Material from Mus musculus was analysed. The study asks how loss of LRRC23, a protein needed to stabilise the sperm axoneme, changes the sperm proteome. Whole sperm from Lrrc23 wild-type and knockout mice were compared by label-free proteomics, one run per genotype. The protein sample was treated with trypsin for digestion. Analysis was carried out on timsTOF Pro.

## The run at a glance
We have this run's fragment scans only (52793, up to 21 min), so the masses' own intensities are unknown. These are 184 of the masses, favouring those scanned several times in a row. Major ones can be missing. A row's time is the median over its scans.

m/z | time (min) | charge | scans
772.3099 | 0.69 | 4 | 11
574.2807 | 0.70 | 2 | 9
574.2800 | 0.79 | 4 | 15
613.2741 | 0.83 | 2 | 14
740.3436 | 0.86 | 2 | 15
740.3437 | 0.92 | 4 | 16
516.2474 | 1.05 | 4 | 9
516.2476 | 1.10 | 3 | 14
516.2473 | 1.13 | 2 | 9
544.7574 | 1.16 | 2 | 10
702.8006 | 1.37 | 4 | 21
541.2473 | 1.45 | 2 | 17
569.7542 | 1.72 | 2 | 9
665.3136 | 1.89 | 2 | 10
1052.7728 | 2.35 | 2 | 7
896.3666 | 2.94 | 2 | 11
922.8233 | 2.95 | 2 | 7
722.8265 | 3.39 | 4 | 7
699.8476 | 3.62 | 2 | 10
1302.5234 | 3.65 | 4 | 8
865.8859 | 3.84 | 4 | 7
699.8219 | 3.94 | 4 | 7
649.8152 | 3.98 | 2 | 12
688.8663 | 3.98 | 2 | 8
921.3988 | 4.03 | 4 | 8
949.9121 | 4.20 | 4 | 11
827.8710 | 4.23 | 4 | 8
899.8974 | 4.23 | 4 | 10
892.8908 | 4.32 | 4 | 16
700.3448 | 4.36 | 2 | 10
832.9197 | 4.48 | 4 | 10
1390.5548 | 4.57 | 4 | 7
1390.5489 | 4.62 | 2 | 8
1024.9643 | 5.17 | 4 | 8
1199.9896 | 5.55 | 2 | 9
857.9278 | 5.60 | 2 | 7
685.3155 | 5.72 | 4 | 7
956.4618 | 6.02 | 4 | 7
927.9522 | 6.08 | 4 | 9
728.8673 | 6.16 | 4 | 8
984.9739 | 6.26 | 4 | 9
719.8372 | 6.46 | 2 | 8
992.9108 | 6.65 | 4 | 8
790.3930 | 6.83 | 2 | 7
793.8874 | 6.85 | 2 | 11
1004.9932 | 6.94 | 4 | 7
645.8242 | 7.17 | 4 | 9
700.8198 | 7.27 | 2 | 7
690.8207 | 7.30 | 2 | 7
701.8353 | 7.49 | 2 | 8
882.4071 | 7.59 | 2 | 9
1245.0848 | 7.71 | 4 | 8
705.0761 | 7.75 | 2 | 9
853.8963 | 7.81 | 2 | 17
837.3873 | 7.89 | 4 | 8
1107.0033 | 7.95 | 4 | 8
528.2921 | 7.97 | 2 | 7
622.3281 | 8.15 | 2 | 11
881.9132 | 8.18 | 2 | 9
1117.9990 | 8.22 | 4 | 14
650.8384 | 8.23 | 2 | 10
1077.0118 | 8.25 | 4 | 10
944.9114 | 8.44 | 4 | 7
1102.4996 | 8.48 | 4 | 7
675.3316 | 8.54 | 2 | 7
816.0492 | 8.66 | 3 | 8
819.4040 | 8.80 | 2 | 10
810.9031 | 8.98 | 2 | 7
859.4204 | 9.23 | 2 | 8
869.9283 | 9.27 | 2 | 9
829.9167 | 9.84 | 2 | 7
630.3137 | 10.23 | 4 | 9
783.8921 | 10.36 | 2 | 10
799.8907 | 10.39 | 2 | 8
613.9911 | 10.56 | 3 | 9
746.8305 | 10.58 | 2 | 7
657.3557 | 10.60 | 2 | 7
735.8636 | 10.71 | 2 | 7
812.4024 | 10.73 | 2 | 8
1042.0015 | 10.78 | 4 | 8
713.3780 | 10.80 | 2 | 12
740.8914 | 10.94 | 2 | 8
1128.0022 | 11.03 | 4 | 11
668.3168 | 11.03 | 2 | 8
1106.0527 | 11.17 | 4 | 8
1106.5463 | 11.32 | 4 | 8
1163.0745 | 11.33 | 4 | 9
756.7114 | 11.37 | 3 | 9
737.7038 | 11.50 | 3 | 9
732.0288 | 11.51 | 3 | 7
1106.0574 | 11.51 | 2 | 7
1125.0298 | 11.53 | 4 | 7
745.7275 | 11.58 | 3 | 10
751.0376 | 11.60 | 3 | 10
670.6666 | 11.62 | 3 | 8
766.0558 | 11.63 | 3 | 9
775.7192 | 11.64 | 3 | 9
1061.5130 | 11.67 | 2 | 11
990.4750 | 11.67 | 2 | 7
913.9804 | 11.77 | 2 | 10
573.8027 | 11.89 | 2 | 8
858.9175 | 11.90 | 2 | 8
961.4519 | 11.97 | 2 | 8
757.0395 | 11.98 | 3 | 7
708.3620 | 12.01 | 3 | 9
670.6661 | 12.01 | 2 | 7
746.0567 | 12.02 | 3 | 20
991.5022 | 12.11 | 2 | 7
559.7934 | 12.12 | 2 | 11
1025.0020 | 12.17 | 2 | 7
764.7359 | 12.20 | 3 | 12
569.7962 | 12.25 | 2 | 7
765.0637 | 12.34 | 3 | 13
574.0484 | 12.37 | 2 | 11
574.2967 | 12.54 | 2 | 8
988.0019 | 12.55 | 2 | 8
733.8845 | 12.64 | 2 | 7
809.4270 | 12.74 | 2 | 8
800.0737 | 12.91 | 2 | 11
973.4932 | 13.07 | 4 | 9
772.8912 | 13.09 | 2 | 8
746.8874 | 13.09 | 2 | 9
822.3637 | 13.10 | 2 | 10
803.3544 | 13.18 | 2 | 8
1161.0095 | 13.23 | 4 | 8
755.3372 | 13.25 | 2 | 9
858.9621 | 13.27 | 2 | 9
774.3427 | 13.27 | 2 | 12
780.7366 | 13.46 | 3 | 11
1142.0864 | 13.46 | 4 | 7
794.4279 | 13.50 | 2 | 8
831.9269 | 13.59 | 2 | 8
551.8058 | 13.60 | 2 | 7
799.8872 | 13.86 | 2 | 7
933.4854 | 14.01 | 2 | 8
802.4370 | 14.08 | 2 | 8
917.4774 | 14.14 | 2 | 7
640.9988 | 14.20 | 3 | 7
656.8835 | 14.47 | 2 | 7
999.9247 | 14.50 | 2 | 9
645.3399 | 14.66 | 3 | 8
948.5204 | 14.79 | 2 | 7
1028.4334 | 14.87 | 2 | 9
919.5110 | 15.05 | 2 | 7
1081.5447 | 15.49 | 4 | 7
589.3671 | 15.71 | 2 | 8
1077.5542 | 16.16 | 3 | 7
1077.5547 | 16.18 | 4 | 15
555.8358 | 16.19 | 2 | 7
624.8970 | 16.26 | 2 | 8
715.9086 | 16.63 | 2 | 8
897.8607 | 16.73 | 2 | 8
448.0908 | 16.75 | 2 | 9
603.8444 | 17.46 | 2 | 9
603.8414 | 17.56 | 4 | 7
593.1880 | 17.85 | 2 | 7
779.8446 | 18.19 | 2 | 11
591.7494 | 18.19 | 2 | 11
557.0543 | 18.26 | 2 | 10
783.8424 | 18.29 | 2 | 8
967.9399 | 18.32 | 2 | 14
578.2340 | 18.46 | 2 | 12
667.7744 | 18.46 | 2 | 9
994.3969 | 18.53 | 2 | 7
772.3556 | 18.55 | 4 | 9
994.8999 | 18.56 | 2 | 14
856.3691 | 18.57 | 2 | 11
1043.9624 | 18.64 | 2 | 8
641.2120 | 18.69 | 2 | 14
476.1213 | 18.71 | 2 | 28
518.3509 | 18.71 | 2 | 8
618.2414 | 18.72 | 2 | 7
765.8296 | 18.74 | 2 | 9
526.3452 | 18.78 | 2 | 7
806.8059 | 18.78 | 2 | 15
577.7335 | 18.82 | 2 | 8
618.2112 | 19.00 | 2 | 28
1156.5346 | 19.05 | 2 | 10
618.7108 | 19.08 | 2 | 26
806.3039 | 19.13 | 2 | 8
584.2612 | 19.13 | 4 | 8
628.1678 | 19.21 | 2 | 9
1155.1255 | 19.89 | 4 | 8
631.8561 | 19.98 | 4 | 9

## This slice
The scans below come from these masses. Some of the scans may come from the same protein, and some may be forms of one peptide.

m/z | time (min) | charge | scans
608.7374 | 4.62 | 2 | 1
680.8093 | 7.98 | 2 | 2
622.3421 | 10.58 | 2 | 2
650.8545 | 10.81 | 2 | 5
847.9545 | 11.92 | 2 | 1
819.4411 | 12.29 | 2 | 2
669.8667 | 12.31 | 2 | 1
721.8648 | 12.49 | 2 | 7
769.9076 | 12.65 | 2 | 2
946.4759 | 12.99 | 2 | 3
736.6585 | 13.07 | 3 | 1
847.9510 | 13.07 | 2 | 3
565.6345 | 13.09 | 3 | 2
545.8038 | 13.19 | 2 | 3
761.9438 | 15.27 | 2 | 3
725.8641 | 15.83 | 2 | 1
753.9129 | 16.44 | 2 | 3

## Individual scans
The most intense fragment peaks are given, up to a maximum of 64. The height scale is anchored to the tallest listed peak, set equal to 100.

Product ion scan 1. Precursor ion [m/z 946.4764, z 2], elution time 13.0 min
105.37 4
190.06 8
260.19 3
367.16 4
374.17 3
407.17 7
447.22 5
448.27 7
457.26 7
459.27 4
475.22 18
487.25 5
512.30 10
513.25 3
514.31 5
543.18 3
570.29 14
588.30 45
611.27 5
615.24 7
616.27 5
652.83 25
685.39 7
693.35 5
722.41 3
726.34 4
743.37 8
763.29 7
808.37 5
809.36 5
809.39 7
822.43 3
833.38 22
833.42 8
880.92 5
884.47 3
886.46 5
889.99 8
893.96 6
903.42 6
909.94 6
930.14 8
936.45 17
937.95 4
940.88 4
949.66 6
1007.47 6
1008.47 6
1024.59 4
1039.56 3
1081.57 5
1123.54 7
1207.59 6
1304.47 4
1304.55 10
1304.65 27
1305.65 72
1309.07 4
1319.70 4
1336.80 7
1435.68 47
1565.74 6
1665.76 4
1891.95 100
Top candidate: ILTEMPSLAQDNMTSLK (99%)
Source protein: Adenylate kinase 9 (Ak9, G3UYQ4)
Peaks accounted for:
260.19  y2
448.27  y4
457.26  b4
475.22  LTEM internal
570.29  b5-H2O
588.30  b5
652.83  y12^2
693.35  y6
808.37  y7
833.38  y15^2
880.92  y16-H2O^2
936.45  y8
937.95  p-NH3^2
1007.47  y9
1008.47  y9+i
1207.59  y11
1304.65  y12
1435.68  y13
1665.76  y15

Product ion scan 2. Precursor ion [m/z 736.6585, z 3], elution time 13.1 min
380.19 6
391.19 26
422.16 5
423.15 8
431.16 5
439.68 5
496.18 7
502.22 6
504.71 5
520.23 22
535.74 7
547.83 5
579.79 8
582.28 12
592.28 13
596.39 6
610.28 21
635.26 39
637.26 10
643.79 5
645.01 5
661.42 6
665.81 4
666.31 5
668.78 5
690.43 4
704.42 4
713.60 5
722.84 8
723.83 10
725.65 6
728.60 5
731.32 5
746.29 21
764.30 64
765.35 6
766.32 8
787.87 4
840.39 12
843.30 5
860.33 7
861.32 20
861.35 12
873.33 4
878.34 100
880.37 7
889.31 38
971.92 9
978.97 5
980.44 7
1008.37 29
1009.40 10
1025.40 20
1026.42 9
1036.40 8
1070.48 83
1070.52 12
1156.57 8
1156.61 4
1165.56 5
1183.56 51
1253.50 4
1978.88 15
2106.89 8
Top candidate: TEELHPFTDIFNEDETDR (99%)
Source protein: Adenylate kinase 9 (Ak9, G3UYQ4)
Peaks accounted for:
380.19  ELH internal
391.19  y3
431.16  y7-NH3^2
439.68  y7^2
502.22  y4-H2O
520.23  y4
535.74  b9^2
582.28  a5
592.28  b10^2
610.28  b5
635.26  y5
665.81  b11^2
666.31  b11^2+i
668.78  y11-H2O^2
722.84  b12^2
746.29  y6-H2O
764.30  y6
860.33  y7-H2O
861.32  y7-NH3
878.34  y7
980.44  y16-H2O^2
1008.37  y8-NH3
1025.40  y8
1070.48  b9
1165.56  b10-H2O
1183.56  b10
1253.50  y10
2106.89  y17

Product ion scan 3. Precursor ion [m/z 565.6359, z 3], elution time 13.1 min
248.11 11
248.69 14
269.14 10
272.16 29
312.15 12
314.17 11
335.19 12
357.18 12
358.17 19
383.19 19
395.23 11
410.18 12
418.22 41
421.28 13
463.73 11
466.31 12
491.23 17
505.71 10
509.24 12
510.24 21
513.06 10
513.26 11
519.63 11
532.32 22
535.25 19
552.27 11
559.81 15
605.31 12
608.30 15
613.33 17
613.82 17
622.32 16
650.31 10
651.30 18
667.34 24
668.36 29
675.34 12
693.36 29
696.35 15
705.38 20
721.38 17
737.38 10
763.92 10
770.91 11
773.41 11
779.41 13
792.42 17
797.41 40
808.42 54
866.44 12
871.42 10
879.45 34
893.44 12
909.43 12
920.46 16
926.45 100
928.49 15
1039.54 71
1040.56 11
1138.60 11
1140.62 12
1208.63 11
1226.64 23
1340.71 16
Top candidate: (cam)-VEALSVLEEHIAAEK (65%); VE(cam)ALSVLEEHIAAEK (5%)
Source protein: Adenylate kinase 9 (Ak9, G3UYQ4), if the peptide is right
Peaks accounted for under the best match:
357.18  b3
418.22  y4
463.73  y8^2
613.33  y11^2
668.36  y6
705.38  y13^2
779.41  y7-H2O
797.41  y7
909.43  y8-NH3
926.45  y8
1039.54  y9
1138.60  y10
1208.63  y11-NH3

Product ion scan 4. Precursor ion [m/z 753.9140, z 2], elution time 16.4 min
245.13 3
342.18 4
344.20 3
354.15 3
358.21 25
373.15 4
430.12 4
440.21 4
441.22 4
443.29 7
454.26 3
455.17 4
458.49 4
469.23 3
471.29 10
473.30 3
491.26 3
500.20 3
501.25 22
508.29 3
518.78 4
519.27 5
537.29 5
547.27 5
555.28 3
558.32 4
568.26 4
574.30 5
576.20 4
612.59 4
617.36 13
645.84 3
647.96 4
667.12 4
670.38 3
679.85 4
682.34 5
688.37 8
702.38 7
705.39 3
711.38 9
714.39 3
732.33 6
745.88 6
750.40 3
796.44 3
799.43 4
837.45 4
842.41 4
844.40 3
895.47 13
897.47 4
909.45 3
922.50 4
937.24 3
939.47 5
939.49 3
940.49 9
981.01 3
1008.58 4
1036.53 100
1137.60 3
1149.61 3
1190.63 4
Top candidate: PFLLPPMPLPPC(cam)K (99%)
Source protein: Adenylate kinase 9 (Ak9, G3UYQ4)
Peaks accounted for:
245.13  b2
342.18  MPL internal
358.21  b3
471.29  b4
501.25  y4
518.78  y9^2
705.39  y12^2
711.38  y6
796.44  b7
842.41  y7
939.47  y8
1036.53  y9
1149.61  y10

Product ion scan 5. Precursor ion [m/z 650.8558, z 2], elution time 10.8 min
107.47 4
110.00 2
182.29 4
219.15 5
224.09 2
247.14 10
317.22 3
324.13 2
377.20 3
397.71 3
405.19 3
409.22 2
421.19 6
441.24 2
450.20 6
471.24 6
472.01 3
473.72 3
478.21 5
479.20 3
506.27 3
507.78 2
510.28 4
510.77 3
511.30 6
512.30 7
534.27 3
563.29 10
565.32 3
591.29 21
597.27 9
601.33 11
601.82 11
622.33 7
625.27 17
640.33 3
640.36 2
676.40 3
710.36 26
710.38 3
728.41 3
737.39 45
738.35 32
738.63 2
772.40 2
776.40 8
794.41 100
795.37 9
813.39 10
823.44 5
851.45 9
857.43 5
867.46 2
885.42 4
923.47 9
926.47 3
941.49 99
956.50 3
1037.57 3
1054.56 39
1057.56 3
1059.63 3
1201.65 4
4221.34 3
Top candidate: VFIFGPEH(cam)IGK (75%)
Source protein: Adenylate kinase 9 (Ak9, G3UYQ4), if the peptide is right
Peaks accounted for:
219.15  a2
247.14  b2
317.22  y3
324.13  EH(cam) internal
397.71  y7^2
471.24  y8^2
511.30  y4
591.29  PEH(cam)IG internal
601.33  y10^2
622.33  y5-H2O
640.33  y5
737.39  y6
772.40  b7-H2O
776.40  y7-H2O
794.41  y7
923.47  y8-H2O
941.49  y8
1054.56  y9
1201.65  y10

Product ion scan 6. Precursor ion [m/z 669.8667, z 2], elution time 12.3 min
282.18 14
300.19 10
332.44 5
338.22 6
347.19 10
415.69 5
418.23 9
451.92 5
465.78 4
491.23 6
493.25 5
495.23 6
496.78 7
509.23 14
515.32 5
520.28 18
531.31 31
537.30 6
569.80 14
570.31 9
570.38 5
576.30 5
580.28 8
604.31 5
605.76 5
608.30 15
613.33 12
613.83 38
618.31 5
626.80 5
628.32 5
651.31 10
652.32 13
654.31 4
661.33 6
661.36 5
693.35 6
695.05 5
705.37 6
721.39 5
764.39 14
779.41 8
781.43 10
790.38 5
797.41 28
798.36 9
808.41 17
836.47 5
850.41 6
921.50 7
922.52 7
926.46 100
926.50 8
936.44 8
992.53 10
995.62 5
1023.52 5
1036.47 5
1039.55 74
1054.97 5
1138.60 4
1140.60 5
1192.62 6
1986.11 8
Top candidate: LSVLEEHIAAEK (99%)
Source protein: Adenylate kinase 9 (Ak9, G3UYQ4)
Peaks accounted for:
282.18  b3-H2O
300.19  b3
347.19  y3
418.23  y4
496.78  b9^2
509.23  LEEH internal
520.28  y9^2
531.31  y5
569.80  y10^2
604.31  y11-H2O^2
613.33  y11^2
661.36  p-NH3^2
779.41  y7-H2O
797.41  y7
808.41  b7
921.50  b8
926.46  y8
992.53  b9
1039.55  y9
1138.60  y10
1192.62  b11

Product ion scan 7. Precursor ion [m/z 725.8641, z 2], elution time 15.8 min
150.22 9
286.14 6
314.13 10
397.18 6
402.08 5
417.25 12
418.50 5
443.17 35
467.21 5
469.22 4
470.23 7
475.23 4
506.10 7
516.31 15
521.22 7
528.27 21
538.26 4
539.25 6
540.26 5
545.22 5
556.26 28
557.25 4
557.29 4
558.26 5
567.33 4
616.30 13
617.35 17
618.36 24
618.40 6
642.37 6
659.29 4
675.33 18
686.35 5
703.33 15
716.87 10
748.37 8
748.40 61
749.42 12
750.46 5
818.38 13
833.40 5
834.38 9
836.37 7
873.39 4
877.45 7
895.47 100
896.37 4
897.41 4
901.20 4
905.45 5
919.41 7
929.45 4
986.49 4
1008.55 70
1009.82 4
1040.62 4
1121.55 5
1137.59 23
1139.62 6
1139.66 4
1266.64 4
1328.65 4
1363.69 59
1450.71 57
Top candidate: SPEELFMTVIER (99%)
Source protein: Adenylate kinase 9 (Ak9, G3UYQ4)
Peaks accounted for:
286.14  a3
314.13  b3
417.25  y3
443.17  b4
516.31  y4
528.27  a5
538.26  b5-H2O
556.26  b5
616.30  PEELF internal
617.35  y5
675.33  a6
703.33  b6
716.87  p-H2O^2
748.40  y6
834.38  b7
877.45  y7-H2O
895.47  y7
1008.55  y8
1137.59  y9
1266.64  y10
1363.69  y11

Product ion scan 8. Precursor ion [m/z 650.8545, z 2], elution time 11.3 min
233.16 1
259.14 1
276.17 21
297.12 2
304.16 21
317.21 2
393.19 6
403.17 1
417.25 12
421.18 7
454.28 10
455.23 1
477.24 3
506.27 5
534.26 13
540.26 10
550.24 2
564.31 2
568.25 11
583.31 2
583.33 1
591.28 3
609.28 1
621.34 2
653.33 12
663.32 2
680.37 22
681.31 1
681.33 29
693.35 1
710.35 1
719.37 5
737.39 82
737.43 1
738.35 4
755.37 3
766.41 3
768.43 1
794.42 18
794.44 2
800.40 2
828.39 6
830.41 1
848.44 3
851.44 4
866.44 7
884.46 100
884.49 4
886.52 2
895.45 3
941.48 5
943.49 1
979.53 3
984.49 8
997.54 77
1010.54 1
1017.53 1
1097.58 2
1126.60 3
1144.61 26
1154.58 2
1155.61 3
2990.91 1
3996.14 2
Top candidate: (cam)-VFIFGPEHIGK (75%)
Source protein: Adenylate kinase 9 (Ak9, G3UYQ4), if the peptide is right
Peaks accounted for:
276.17  a2
304.16  b2
317.21  y3
417.25  b3
421.18  GPEH internal
454.28  y4
534.26  PEHIG internal
564.31  b4
583.31  y5
621.34  b5
680.37  y6
719.37  y7-H2O
737.39  y7
866.44  y8-H2O
884.46  y8
979.53  y9-H2O
984.49  b8
997.54  y9
1097.58  b9
1126.60  y10-H2O
1144.61  y10
1154.58  b10

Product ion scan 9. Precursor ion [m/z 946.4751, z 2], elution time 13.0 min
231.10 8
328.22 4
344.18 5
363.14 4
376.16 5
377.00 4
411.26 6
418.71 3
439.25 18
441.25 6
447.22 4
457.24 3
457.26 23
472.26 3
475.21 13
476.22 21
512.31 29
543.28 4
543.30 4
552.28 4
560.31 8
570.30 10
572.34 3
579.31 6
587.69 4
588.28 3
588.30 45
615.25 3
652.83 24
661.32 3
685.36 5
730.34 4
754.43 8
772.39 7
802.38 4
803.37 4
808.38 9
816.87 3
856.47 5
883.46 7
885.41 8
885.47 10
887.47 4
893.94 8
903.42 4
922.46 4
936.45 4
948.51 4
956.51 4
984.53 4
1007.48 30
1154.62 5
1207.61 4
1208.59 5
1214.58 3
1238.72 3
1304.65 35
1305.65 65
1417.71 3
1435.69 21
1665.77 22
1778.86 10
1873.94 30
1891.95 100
The same precursor as scan 1 and at about the same time. Recurring here: that scan's y7, y8, y9, y11, y12, y12^2, y13 and y15.
Top candidate: ILTEMPSLAQDNMTSLK (99%)
Source protein: Adenylate kinase 9 (Ak9, G3UYQ4)
Peaks accounted for:
344.18  LTE internal
439.25  b4-H2O
457.26  b4
552.28  y10-NH3^2
560.31  a5
570.30  b5-H2O
579.31  y5
588.30  b5
652.83  y12^2
685.36  b6
772.39  b7
808.38  y7
885.47  b8
936.45  y8
956.51  b9
1007.48  y9
1207.61  y11
1304.65  y12
1435.69  y13
1665.77  y15
1778.86  y16
1891.95  p

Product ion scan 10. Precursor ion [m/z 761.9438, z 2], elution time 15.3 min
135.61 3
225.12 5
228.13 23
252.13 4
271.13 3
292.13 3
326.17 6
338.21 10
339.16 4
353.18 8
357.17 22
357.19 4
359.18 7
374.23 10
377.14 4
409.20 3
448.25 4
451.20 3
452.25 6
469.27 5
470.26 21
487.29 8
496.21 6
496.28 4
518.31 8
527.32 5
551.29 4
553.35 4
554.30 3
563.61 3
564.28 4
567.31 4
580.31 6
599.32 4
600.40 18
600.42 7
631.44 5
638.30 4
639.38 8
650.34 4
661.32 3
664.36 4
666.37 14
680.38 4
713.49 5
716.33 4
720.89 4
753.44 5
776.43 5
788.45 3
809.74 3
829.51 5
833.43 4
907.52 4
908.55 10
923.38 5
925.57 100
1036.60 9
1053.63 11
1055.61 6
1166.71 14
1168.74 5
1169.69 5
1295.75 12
Top candidate: NLELQPDIIINIK (99%)
Source protein: Adenylate kinase 9 (Ak9, G3UYQ4)
Peaks accounted for:
228.13  b2
326.17  PDI internal
339.16  b3-H2O
357.17  b3
374.23  y3
452.25  b4-H2O
470.26  b4
518.31  y9-H2O^2
527.32  y9^2
580.31  b5-H2O
600.40  y5
639.38  y11-H2O^2
666.37  PDIIIN internal
713.49  y6
908.55  y8-NH3
925.57  y8
1036.60  y9-NH3
1053.63  y9
1166.71  y10
1295.75  y11

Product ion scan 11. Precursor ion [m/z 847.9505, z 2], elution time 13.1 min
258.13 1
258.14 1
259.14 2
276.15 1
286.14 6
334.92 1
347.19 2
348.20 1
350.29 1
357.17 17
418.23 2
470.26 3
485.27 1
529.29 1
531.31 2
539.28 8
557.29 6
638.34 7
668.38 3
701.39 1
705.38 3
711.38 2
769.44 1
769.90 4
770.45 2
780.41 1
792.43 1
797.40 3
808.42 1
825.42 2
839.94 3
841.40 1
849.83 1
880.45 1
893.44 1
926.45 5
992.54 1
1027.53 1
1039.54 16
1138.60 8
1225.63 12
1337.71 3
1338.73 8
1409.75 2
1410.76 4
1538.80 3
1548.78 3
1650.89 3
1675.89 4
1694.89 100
Relative to scan 6, this peptide measures about 356.17 Da heavier. Recurring here: that scan's y3, y4, y5, y7, y8, y9 and y10. Moved by the same mass: scan 6's b11 to 1548.78 (b14 here).
Top candidate: (cam)-VEALSVLEEHIAAEK (85%)
Source protein: Adenylate kinase 9 (Ak9, G3UYQ4)
Peaks accounted for:
258.14  a2
276.15  y2
286.14  b2
347.19  y3
357.17  b3
418.23  y4
470.26  b4
529.29  a5
531.31  y5
539.28  b5-H2O
557.29  b5
638.34  b6-H2O
668.38  y6
705.38  y13^2
769.44  b7
769.90  y14^2
797.40  y7
926.45  y8
1027.53  b9
1039.54  y9
1138.60  y10
1225.63  y11
1338.73  y12
1409.75  y13
1538.80  y14
1548.78  b14
1694.89  p

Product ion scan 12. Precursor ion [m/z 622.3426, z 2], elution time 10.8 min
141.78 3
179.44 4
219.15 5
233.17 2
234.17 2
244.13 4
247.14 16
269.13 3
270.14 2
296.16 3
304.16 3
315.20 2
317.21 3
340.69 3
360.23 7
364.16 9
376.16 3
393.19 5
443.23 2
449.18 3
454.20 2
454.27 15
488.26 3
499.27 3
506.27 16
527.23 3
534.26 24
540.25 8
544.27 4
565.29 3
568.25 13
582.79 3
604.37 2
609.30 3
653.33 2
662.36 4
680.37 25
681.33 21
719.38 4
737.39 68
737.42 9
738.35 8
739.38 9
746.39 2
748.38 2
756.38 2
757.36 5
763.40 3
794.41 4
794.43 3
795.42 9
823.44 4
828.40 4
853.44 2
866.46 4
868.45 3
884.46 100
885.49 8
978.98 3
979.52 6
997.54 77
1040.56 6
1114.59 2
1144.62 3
Top candidate: VFIFGPEHIGK (99%)
Source protein: Adenylate kinase 9 (Ak9, G3UYQ4)
Peaks accounted for:
219.15  a2
247.14  b2
317.21  y3
340.69  y6^2
360.23  b3
364.16  PEH internal
454.27  y4
499.27  y9^2
534.26  PEHIG internal
662.36  y6-H2O
680.37  y6
719.38  y7-H2O
737.39  y7
866.46  y8-H2O
884.46  y8
979.52  y9-H2O
997.54  y9
1040.56  b9
1144.62  y10

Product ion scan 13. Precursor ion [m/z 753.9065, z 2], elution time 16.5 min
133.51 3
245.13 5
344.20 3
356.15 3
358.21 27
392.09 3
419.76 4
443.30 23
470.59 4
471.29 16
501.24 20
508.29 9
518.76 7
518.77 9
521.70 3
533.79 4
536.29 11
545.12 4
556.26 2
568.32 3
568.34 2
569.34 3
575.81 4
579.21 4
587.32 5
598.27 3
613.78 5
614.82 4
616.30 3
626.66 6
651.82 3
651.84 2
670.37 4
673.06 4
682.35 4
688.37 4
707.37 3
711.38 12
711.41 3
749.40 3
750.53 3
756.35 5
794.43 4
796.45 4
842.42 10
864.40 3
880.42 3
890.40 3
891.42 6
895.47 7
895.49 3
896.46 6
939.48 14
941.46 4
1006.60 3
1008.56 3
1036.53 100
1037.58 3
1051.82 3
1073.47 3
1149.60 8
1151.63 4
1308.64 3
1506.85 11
Same precursor as scan 4 and at about the same time. The peaks in common include scan 4's b7, y4, y6, y7, y8, y9, y9^2 and y10.
Top candidate: PFLLPPMPLPPC(cam)K (99%)
Source protein: Adenylate kinase 9 (Ak9, G3UYQ4)
Peaks accounted for:
245.13  b2
358.21  b3
471.29  b4
501.24  y4
518.77  y9^2
536.29  PPMPL internal
711.38  y6
796.45  b7
842.42  y7
939.48  y8
1006.60  b9
1036.53  y9
1149.60  y10

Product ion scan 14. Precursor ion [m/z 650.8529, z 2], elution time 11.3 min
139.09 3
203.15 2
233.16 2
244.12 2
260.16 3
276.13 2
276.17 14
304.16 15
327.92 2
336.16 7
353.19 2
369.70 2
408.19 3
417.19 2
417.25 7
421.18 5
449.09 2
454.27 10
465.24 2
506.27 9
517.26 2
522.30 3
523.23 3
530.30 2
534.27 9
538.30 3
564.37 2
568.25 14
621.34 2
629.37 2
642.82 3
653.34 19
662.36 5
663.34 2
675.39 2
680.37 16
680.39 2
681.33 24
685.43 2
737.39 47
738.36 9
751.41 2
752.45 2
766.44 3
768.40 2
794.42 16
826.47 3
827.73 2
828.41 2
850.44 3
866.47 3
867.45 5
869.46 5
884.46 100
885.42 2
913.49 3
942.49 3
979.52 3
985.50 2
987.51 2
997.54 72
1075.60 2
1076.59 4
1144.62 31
Compared with scan 12, this peptide measures about 57.02 Da heavier. Recurring here: scan 12's y4, y6, y7, y8, y9 and y10. Moved by the same mass: scan 12's b2 to 304.16, b3 to 417.25.
Top candidate: (cam)-VFIFGPEHIGK (80%)
Source protein: Adenylate kinase 9 (Ak9, G3UYQ4), if the peptide is right
Peaks accounted for:
276.17  a2
304.16  b2
417.25  b3
421.18  GPEH internal
454.27  y4
465.24  FIFG internal
534.27  PEHIG internal
621.34  b5
662.36  y6-H2O
663.34  y6-NH3
680.37  y6
737.39  y7
884.46  y8
979.52  y9-H2O
997.54  y9
1144.62  y10

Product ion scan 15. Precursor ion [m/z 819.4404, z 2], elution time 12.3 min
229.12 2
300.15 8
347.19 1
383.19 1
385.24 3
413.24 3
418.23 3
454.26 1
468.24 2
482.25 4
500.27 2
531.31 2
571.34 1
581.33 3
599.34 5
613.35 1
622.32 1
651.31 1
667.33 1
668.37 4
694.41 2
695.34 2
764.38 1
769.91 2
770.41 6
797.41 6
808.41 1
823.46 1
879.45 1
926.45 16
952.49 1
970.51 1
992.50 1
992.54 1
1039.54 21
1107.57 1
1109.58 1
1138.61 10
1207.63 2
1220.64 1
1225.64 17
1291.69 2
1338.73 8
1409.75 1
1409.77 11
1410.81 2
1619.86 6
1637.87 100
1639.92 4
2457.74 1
Relative to scan 11, the neutral mass is about 57.02 Da lighter. Shared peaks include that scan's y7, y8, y9, y10, y11, y12, y13 and y14^2. Moved by the same mass: that scan's b2 to 229.12, b3 to 300.15, b4 to 413.24, b5 to 500.27, b9 to 970.51.
Top candidate: VEALSVLEEHIAAEK (99%)
Source protein: Adenylate kinase 9 (Ak9, G3UYQ4)
Peaks accounted for:
229.12  b2
300.15  b3
347.19  y3
385.24  a4
413.24  b4
418.23  y4
482.25  b5-H2O
500.27  b5
531.31  y5
571.34  a6
581.33  b6-H2O
599.34  b6
668.37  y6
694.41  b7-H2O
769.91  y14^2
797.41  y7
823.46  b8-H2O
926.45  y8
952.49  b9-H2O
970.51  b9
1039.54  y9
1107.57  b10
1138.61  y10
1207.63  y11-H2O
1220.64  b11
1225.64  y11
1291.69  b12
1338.73  y12
1409.77  y13
1637.87  p

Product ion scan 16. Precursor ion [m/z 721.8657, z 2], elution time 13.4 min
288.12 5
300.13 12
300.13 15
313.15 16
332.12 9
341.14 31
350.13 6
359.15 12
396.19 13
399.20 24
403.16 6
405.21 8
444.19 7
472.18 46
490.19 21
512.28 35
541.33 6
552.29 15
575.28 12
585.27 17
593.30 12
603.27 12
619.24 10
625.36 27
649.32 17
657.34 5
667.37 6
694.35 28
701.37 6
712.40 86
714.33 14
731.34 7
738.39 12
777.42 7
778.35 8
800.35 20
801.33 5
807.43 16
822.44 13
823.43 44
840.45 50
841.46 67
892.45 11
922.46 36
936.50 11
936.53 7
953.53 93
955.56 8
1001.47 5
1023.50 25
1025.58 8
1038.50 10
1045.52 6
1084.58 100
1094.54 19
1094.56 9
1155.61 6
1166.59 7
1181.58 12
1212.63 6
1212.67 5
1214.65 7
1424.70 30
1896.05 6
Top candidate: ETGAMLQSLLVSGH (99%)
Source protein: Adenylate kinase 9 (Ak9, G3UYQ4)
Peaks accounted for:
288.12  b3
300.13  y3
341.14  b4-H2O
359.15  b4
399.20  y4
472.18  b5-H2O
490.19  b5
512.28  y5
575.28  a6
585.27  b6-H2O
603.27  b6
625.36  y6
657.34  y13^2
712.40  y7
731.34  b7
800.35  b8-H2O
801.33  b8-NH3
822.44  y8-H2O
823.43  y8-NH3
840.45  y8
936.50  y9-NH3
953.53  y9
1084.58  y10
1155.61  y11
1212.63  y12

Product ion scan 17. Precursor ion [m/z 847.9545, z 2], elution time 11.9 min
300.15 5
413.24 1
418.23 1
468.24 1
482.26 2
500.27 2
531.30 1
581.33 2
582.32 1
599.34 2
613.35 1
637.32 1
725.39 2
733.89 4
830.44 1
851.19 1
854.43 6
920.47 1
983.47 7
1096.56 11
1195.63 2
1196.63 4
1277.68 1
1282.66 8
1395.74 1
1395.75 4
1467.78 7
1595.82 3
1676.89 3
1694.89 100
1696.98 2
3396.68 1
Compared with scan 15, the neutral mass is about 57.03 Da heavier. Shared peaks include that scan's b3, b4, b5, b6 and y4. Shifted by that mass: that scan's b11 to 1277.68, y6 to 725.39, y7 to 854.43, y8 to 983.47, y9 to 1096.56.
Top candidate: VEALSVLEEH(cam)IAAEK (75%)
Source protein: Adenylate kinase 9 (Ak9, G3UYQ4), if the peptide is right
Peaks accounted for:
300.15  b3
413.24  b4
418.23  y4
482.26  b5-H2O
500.27  b5
581.33  b6-H2O
599.34  b6
725.39  y6
733.89  y13^2
854.43  y7
983.47  y8
1096.56  y9
1195.63  y10
1277.68  b11
1282.66  y11
1395.75  y12
1595.82  y14
1694.89  p

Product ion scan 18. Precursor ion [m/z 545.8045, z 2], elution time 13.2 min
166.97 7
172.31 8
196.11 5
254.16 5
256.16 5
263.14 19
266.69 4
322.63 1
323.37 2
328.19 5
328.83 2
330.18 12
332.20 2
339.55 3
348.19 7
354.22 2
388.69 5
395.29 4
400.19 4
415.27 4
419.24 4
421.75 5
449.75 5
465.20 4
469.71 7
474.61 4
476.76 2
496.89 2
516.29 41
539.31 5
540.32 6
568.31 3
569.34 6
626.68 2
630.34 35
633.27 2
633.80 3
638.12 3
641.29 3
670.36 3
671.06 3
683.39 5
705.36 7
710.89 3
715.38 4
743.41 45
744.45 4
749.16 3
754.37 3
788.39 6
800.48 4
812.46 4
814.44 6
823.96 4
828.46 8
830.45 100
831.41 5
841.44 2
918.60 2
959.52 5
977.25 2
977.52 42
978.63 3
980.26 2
Top candidate: LFSLNPRPF (99%)
Source protein: Adenylate kinase 9 (Ak9, G3UYQ4)
Peaks accounted for:
254.16  PR internal
263.14  y2
330.18  b3-H2O
348.19  b3
419.24  y3
516.29  y4
630.34  y5
743.41  y6
830.45  y7
959.52  y8-H2O
977.52  y8

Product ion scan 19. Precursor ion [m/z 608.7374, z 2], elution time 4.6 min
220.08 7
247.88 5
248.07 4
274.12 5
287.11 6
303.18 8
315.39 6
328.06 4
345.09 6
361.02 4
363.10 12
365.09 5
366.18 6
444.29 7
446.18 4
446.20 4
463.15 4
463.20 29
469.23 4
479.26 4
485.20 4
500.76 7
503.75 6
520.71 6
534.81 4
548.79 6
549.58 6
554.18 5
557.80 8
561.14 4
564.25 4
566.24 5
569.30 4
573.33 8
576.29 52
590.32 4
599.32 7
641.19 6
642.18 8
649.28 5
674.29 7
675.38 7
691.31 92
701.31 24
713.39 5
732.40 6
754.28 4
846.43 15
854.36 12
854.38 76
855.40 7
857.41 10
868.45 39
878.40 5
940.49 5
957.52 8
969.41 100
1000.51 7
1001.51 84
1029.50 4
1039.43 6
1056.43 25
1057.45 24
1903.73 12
Top candidate: C(cam)SDYDLC(cam)QR (99%)
Source protein: Adenylate kinase 9 (Ak9, G3UYQ4)
Peaks accounted for:
220.08  a2
248.07  b2
274.12  LC(cam) internal
303.18  y2
345.09  b3-H2O
363.10  b3
446.18  y3-NH3
463.20  y3
485.20  y7^2
576.29  y4
641.19  b5
674.29  y5-NH3
691.31  y5
754.28  b6
854.38  y6
969.41  y7
1039.43  y8-NH3
1056.43  y8

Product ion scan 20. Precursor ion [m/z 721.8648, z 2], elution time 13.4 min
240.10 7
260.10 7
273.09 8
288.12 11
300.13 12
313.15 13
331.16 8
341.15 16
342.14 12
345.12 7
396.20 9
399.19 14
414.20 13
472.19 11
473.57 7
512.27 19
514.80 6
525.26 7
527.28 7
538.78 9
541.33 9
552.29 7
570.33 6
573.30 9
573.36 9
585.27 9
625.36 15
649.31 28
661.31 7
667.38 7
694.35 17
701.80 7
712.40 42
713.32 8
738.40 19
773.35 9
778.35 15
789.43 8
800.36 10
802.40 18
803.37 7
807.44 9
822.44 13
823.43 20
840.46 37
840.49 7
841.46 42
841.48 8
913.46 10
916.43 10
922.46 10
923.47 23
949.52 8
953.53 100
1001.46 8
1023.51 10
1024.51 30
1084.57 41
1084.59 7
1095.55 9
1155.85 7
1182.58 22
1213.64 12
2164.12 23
The same precursor as scan 16 and at about the same time. Shared peaks include that scan's y3, y4, y5, y6, y7, y8, y9 and y10.
Top candidate: ETGAMLQSLLVSGH (99%)
Source protein: Adenylate kinase 9 (Ak9, G3UYQ4)
Peaks accounted for:
260.10  GAM internal
288.12  b3
300.13  y3
341.15  b4-H2O
399.19  y4
472.19  b5-H2O
512.27  y5
585.27  b6-H2O
625.36  y6
712.40  y7
713.32  b7-H2O
800.36  b8-H2O
822.44  y8-H2O
823.43  y8-NH3
840.46  y8
913.46  b9-H2O
953.53  y9
1084.59  y10

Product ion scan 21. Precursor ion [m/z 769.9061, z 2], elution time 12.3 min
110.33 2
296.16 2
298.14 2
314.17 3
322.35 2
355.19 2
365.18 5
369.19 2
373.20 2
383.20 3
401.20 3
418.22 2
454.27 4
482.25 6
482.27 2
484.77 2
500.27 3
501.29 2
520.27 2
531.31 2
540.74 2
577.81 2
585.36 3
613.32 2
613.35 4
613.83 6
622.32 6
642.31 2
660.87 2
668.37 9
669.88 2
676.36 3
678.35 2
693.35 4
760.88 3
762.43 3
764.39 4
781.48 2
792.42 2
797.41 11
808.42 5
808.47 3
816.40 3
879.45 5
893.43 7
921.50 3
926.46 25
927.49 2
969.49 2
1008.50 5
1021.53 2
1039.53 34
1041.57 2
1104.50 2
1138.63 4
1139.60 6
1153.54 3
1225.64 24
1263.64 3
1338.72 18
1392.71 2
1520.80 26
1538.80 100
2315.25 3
Relative to scan 15, the neutral mass is about 99.07 Da lighter. Shared peaks include that scan's y4, y5, y6, y7, y8, y9, y11 and y12. Shifted by that mass: scan 15's b4 to 314.17 (b3 here), b5 to 401.20 (b4 here), b6 to 500.27 (b5 here), b10 to 1008.50 (b9 here).
Top candidate: EALSVLEEHIAAEK (99%)
Source protein: Adenylate kinase 9 (Ak9, G3UYQ4)
Peaks accounted for:
296.16  b3-H2O
314.17  b3
373.20  a4
383.20  b4-H2O
401.20  b4
418.22  y4
482.27  b5-H2O
500.27  b5
520.27  y9^2
531.31  y5
585.36  a6
613.32  y11^2
613.35  b6
668.37  y6
797.41  y7
926.46  y8
1008.50  b9
1021.53  y9-H2O
1039.53  y9
1225.64  y11
1263.64  b12
1338.72  y12
1392.71  b13
1538.80  p

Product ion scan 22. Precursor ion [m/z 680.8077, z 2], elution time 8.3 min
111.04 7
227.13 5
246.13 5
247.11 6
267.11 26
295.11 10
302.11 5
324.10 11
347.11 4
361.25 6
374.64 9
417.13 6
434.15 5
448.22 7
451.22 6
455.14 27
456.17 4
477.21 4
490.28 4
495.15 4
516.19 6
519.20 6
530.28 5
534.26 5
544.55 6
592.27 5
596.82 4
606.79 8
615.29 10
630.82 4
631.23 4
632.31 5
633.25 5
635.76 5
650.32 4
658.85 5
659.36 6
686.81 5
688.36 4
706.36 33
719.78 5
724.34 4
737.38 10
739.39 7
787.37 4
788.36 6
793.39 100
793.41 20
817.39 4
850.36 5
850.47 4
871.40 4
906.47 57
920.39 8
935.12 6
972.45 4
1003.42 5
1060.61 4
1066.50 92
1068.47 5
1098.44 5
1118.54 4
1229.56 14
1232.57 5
Top candidate: MYC(cam)LSSEETLK (99%)
Source protein: Adenylate kinase 9 (Ak9, G3UYQ4)
Peaks accounted for:
267.11  a2
295.11  b2
324.10  YC(cam) internal
455.14  b3
490.28  y4
615.29  y10^2
688.36  y6-H2O
706.36  y6
793.39  y7
906.47  y8
1066.50  y9
1229.56  y10

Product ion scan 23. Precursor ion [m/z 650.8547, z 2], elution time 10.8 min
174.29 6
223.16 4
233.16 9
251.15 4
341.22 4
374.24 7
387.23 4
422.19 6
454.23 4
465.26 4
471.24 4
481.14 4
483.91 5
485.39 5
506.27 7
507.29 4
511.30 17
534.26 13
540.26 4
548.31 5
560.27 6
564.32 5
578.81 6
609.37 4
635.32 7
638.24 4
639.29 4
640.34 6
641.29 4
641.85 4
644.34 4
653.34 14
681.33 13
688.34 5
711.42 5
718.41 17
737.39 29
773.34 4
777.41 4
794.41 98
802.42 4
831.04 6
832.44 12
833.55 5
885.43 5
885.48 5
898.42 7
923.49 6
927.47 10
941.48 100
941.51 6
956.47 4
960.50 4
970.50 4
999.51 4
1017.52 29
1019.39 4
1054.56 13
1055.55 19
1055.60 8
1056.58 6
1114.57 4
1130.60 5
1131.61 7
Top candidate: no peptide assigned

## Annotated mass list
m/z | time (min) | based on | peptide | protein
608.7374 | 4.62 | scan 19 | C(cam)SDYDLC(cam)QR | Ak9
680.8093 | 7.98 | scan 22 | MYC(cam)LSSEETLK | Ak9
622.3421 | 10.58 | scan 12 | VFIFGPEHIGK | Ak9
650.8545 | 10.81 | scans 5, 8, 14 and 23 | (cam)-VFIFGPEHIGK (uncertain) | Ak9, if the peptide is right
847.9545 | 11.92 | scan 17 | VEALSVLEEH(cam)IAAEK (uncertain) | Ak9, if the peptide is right
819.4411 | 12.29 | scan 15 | VEALSVLEEHIAAEK | Ak9
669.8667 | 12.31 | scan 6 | LSVLEEHIAAEK | Ak9
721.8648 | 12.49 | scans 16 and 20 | ETGAMLQSLLVSGH | Ak9
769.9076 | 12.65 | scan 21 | EALSVLEEHIAAEK | Ak9
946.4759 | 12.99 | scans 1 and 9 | ILTEMPSLAQDNMTSLK | Ak9
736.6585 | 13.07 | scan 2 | TEELHPFTDIFNEDETDR | Ak9
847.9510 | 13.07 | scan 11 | (cam)-VEALSVLEEHIAAEK | Ak9
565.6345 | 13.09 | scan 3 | (cam)-VEALSVLEEHIAAEK (uncertain) | Ak9, if the peptide is right
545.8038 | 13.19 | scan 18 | LFSLNPRPF | Ak9
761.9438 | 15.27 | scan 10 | NLELQPDIIINIK | Ak9
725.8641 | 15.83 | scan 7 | SPEELFMTVIER | Ak9
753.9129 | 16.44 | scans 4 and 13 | PFLLPPMPLPPC(cam)K | Ak9

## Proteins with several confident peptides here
- Scans 1, 2, 4, 6, 7, 9, 10, 11, 12, 13, 15, 16, 18, 19, 20, 21 and 22: 13 peptides of Adenylate kinase 9 (Ak9, G3UYQ4). These scans cover residues 7-24, 60-88, 114-130, 137-158, 273-284 and 364-405 of its 1894 residues. Scans 3, 5, 8, 14 and 17 may belong here too.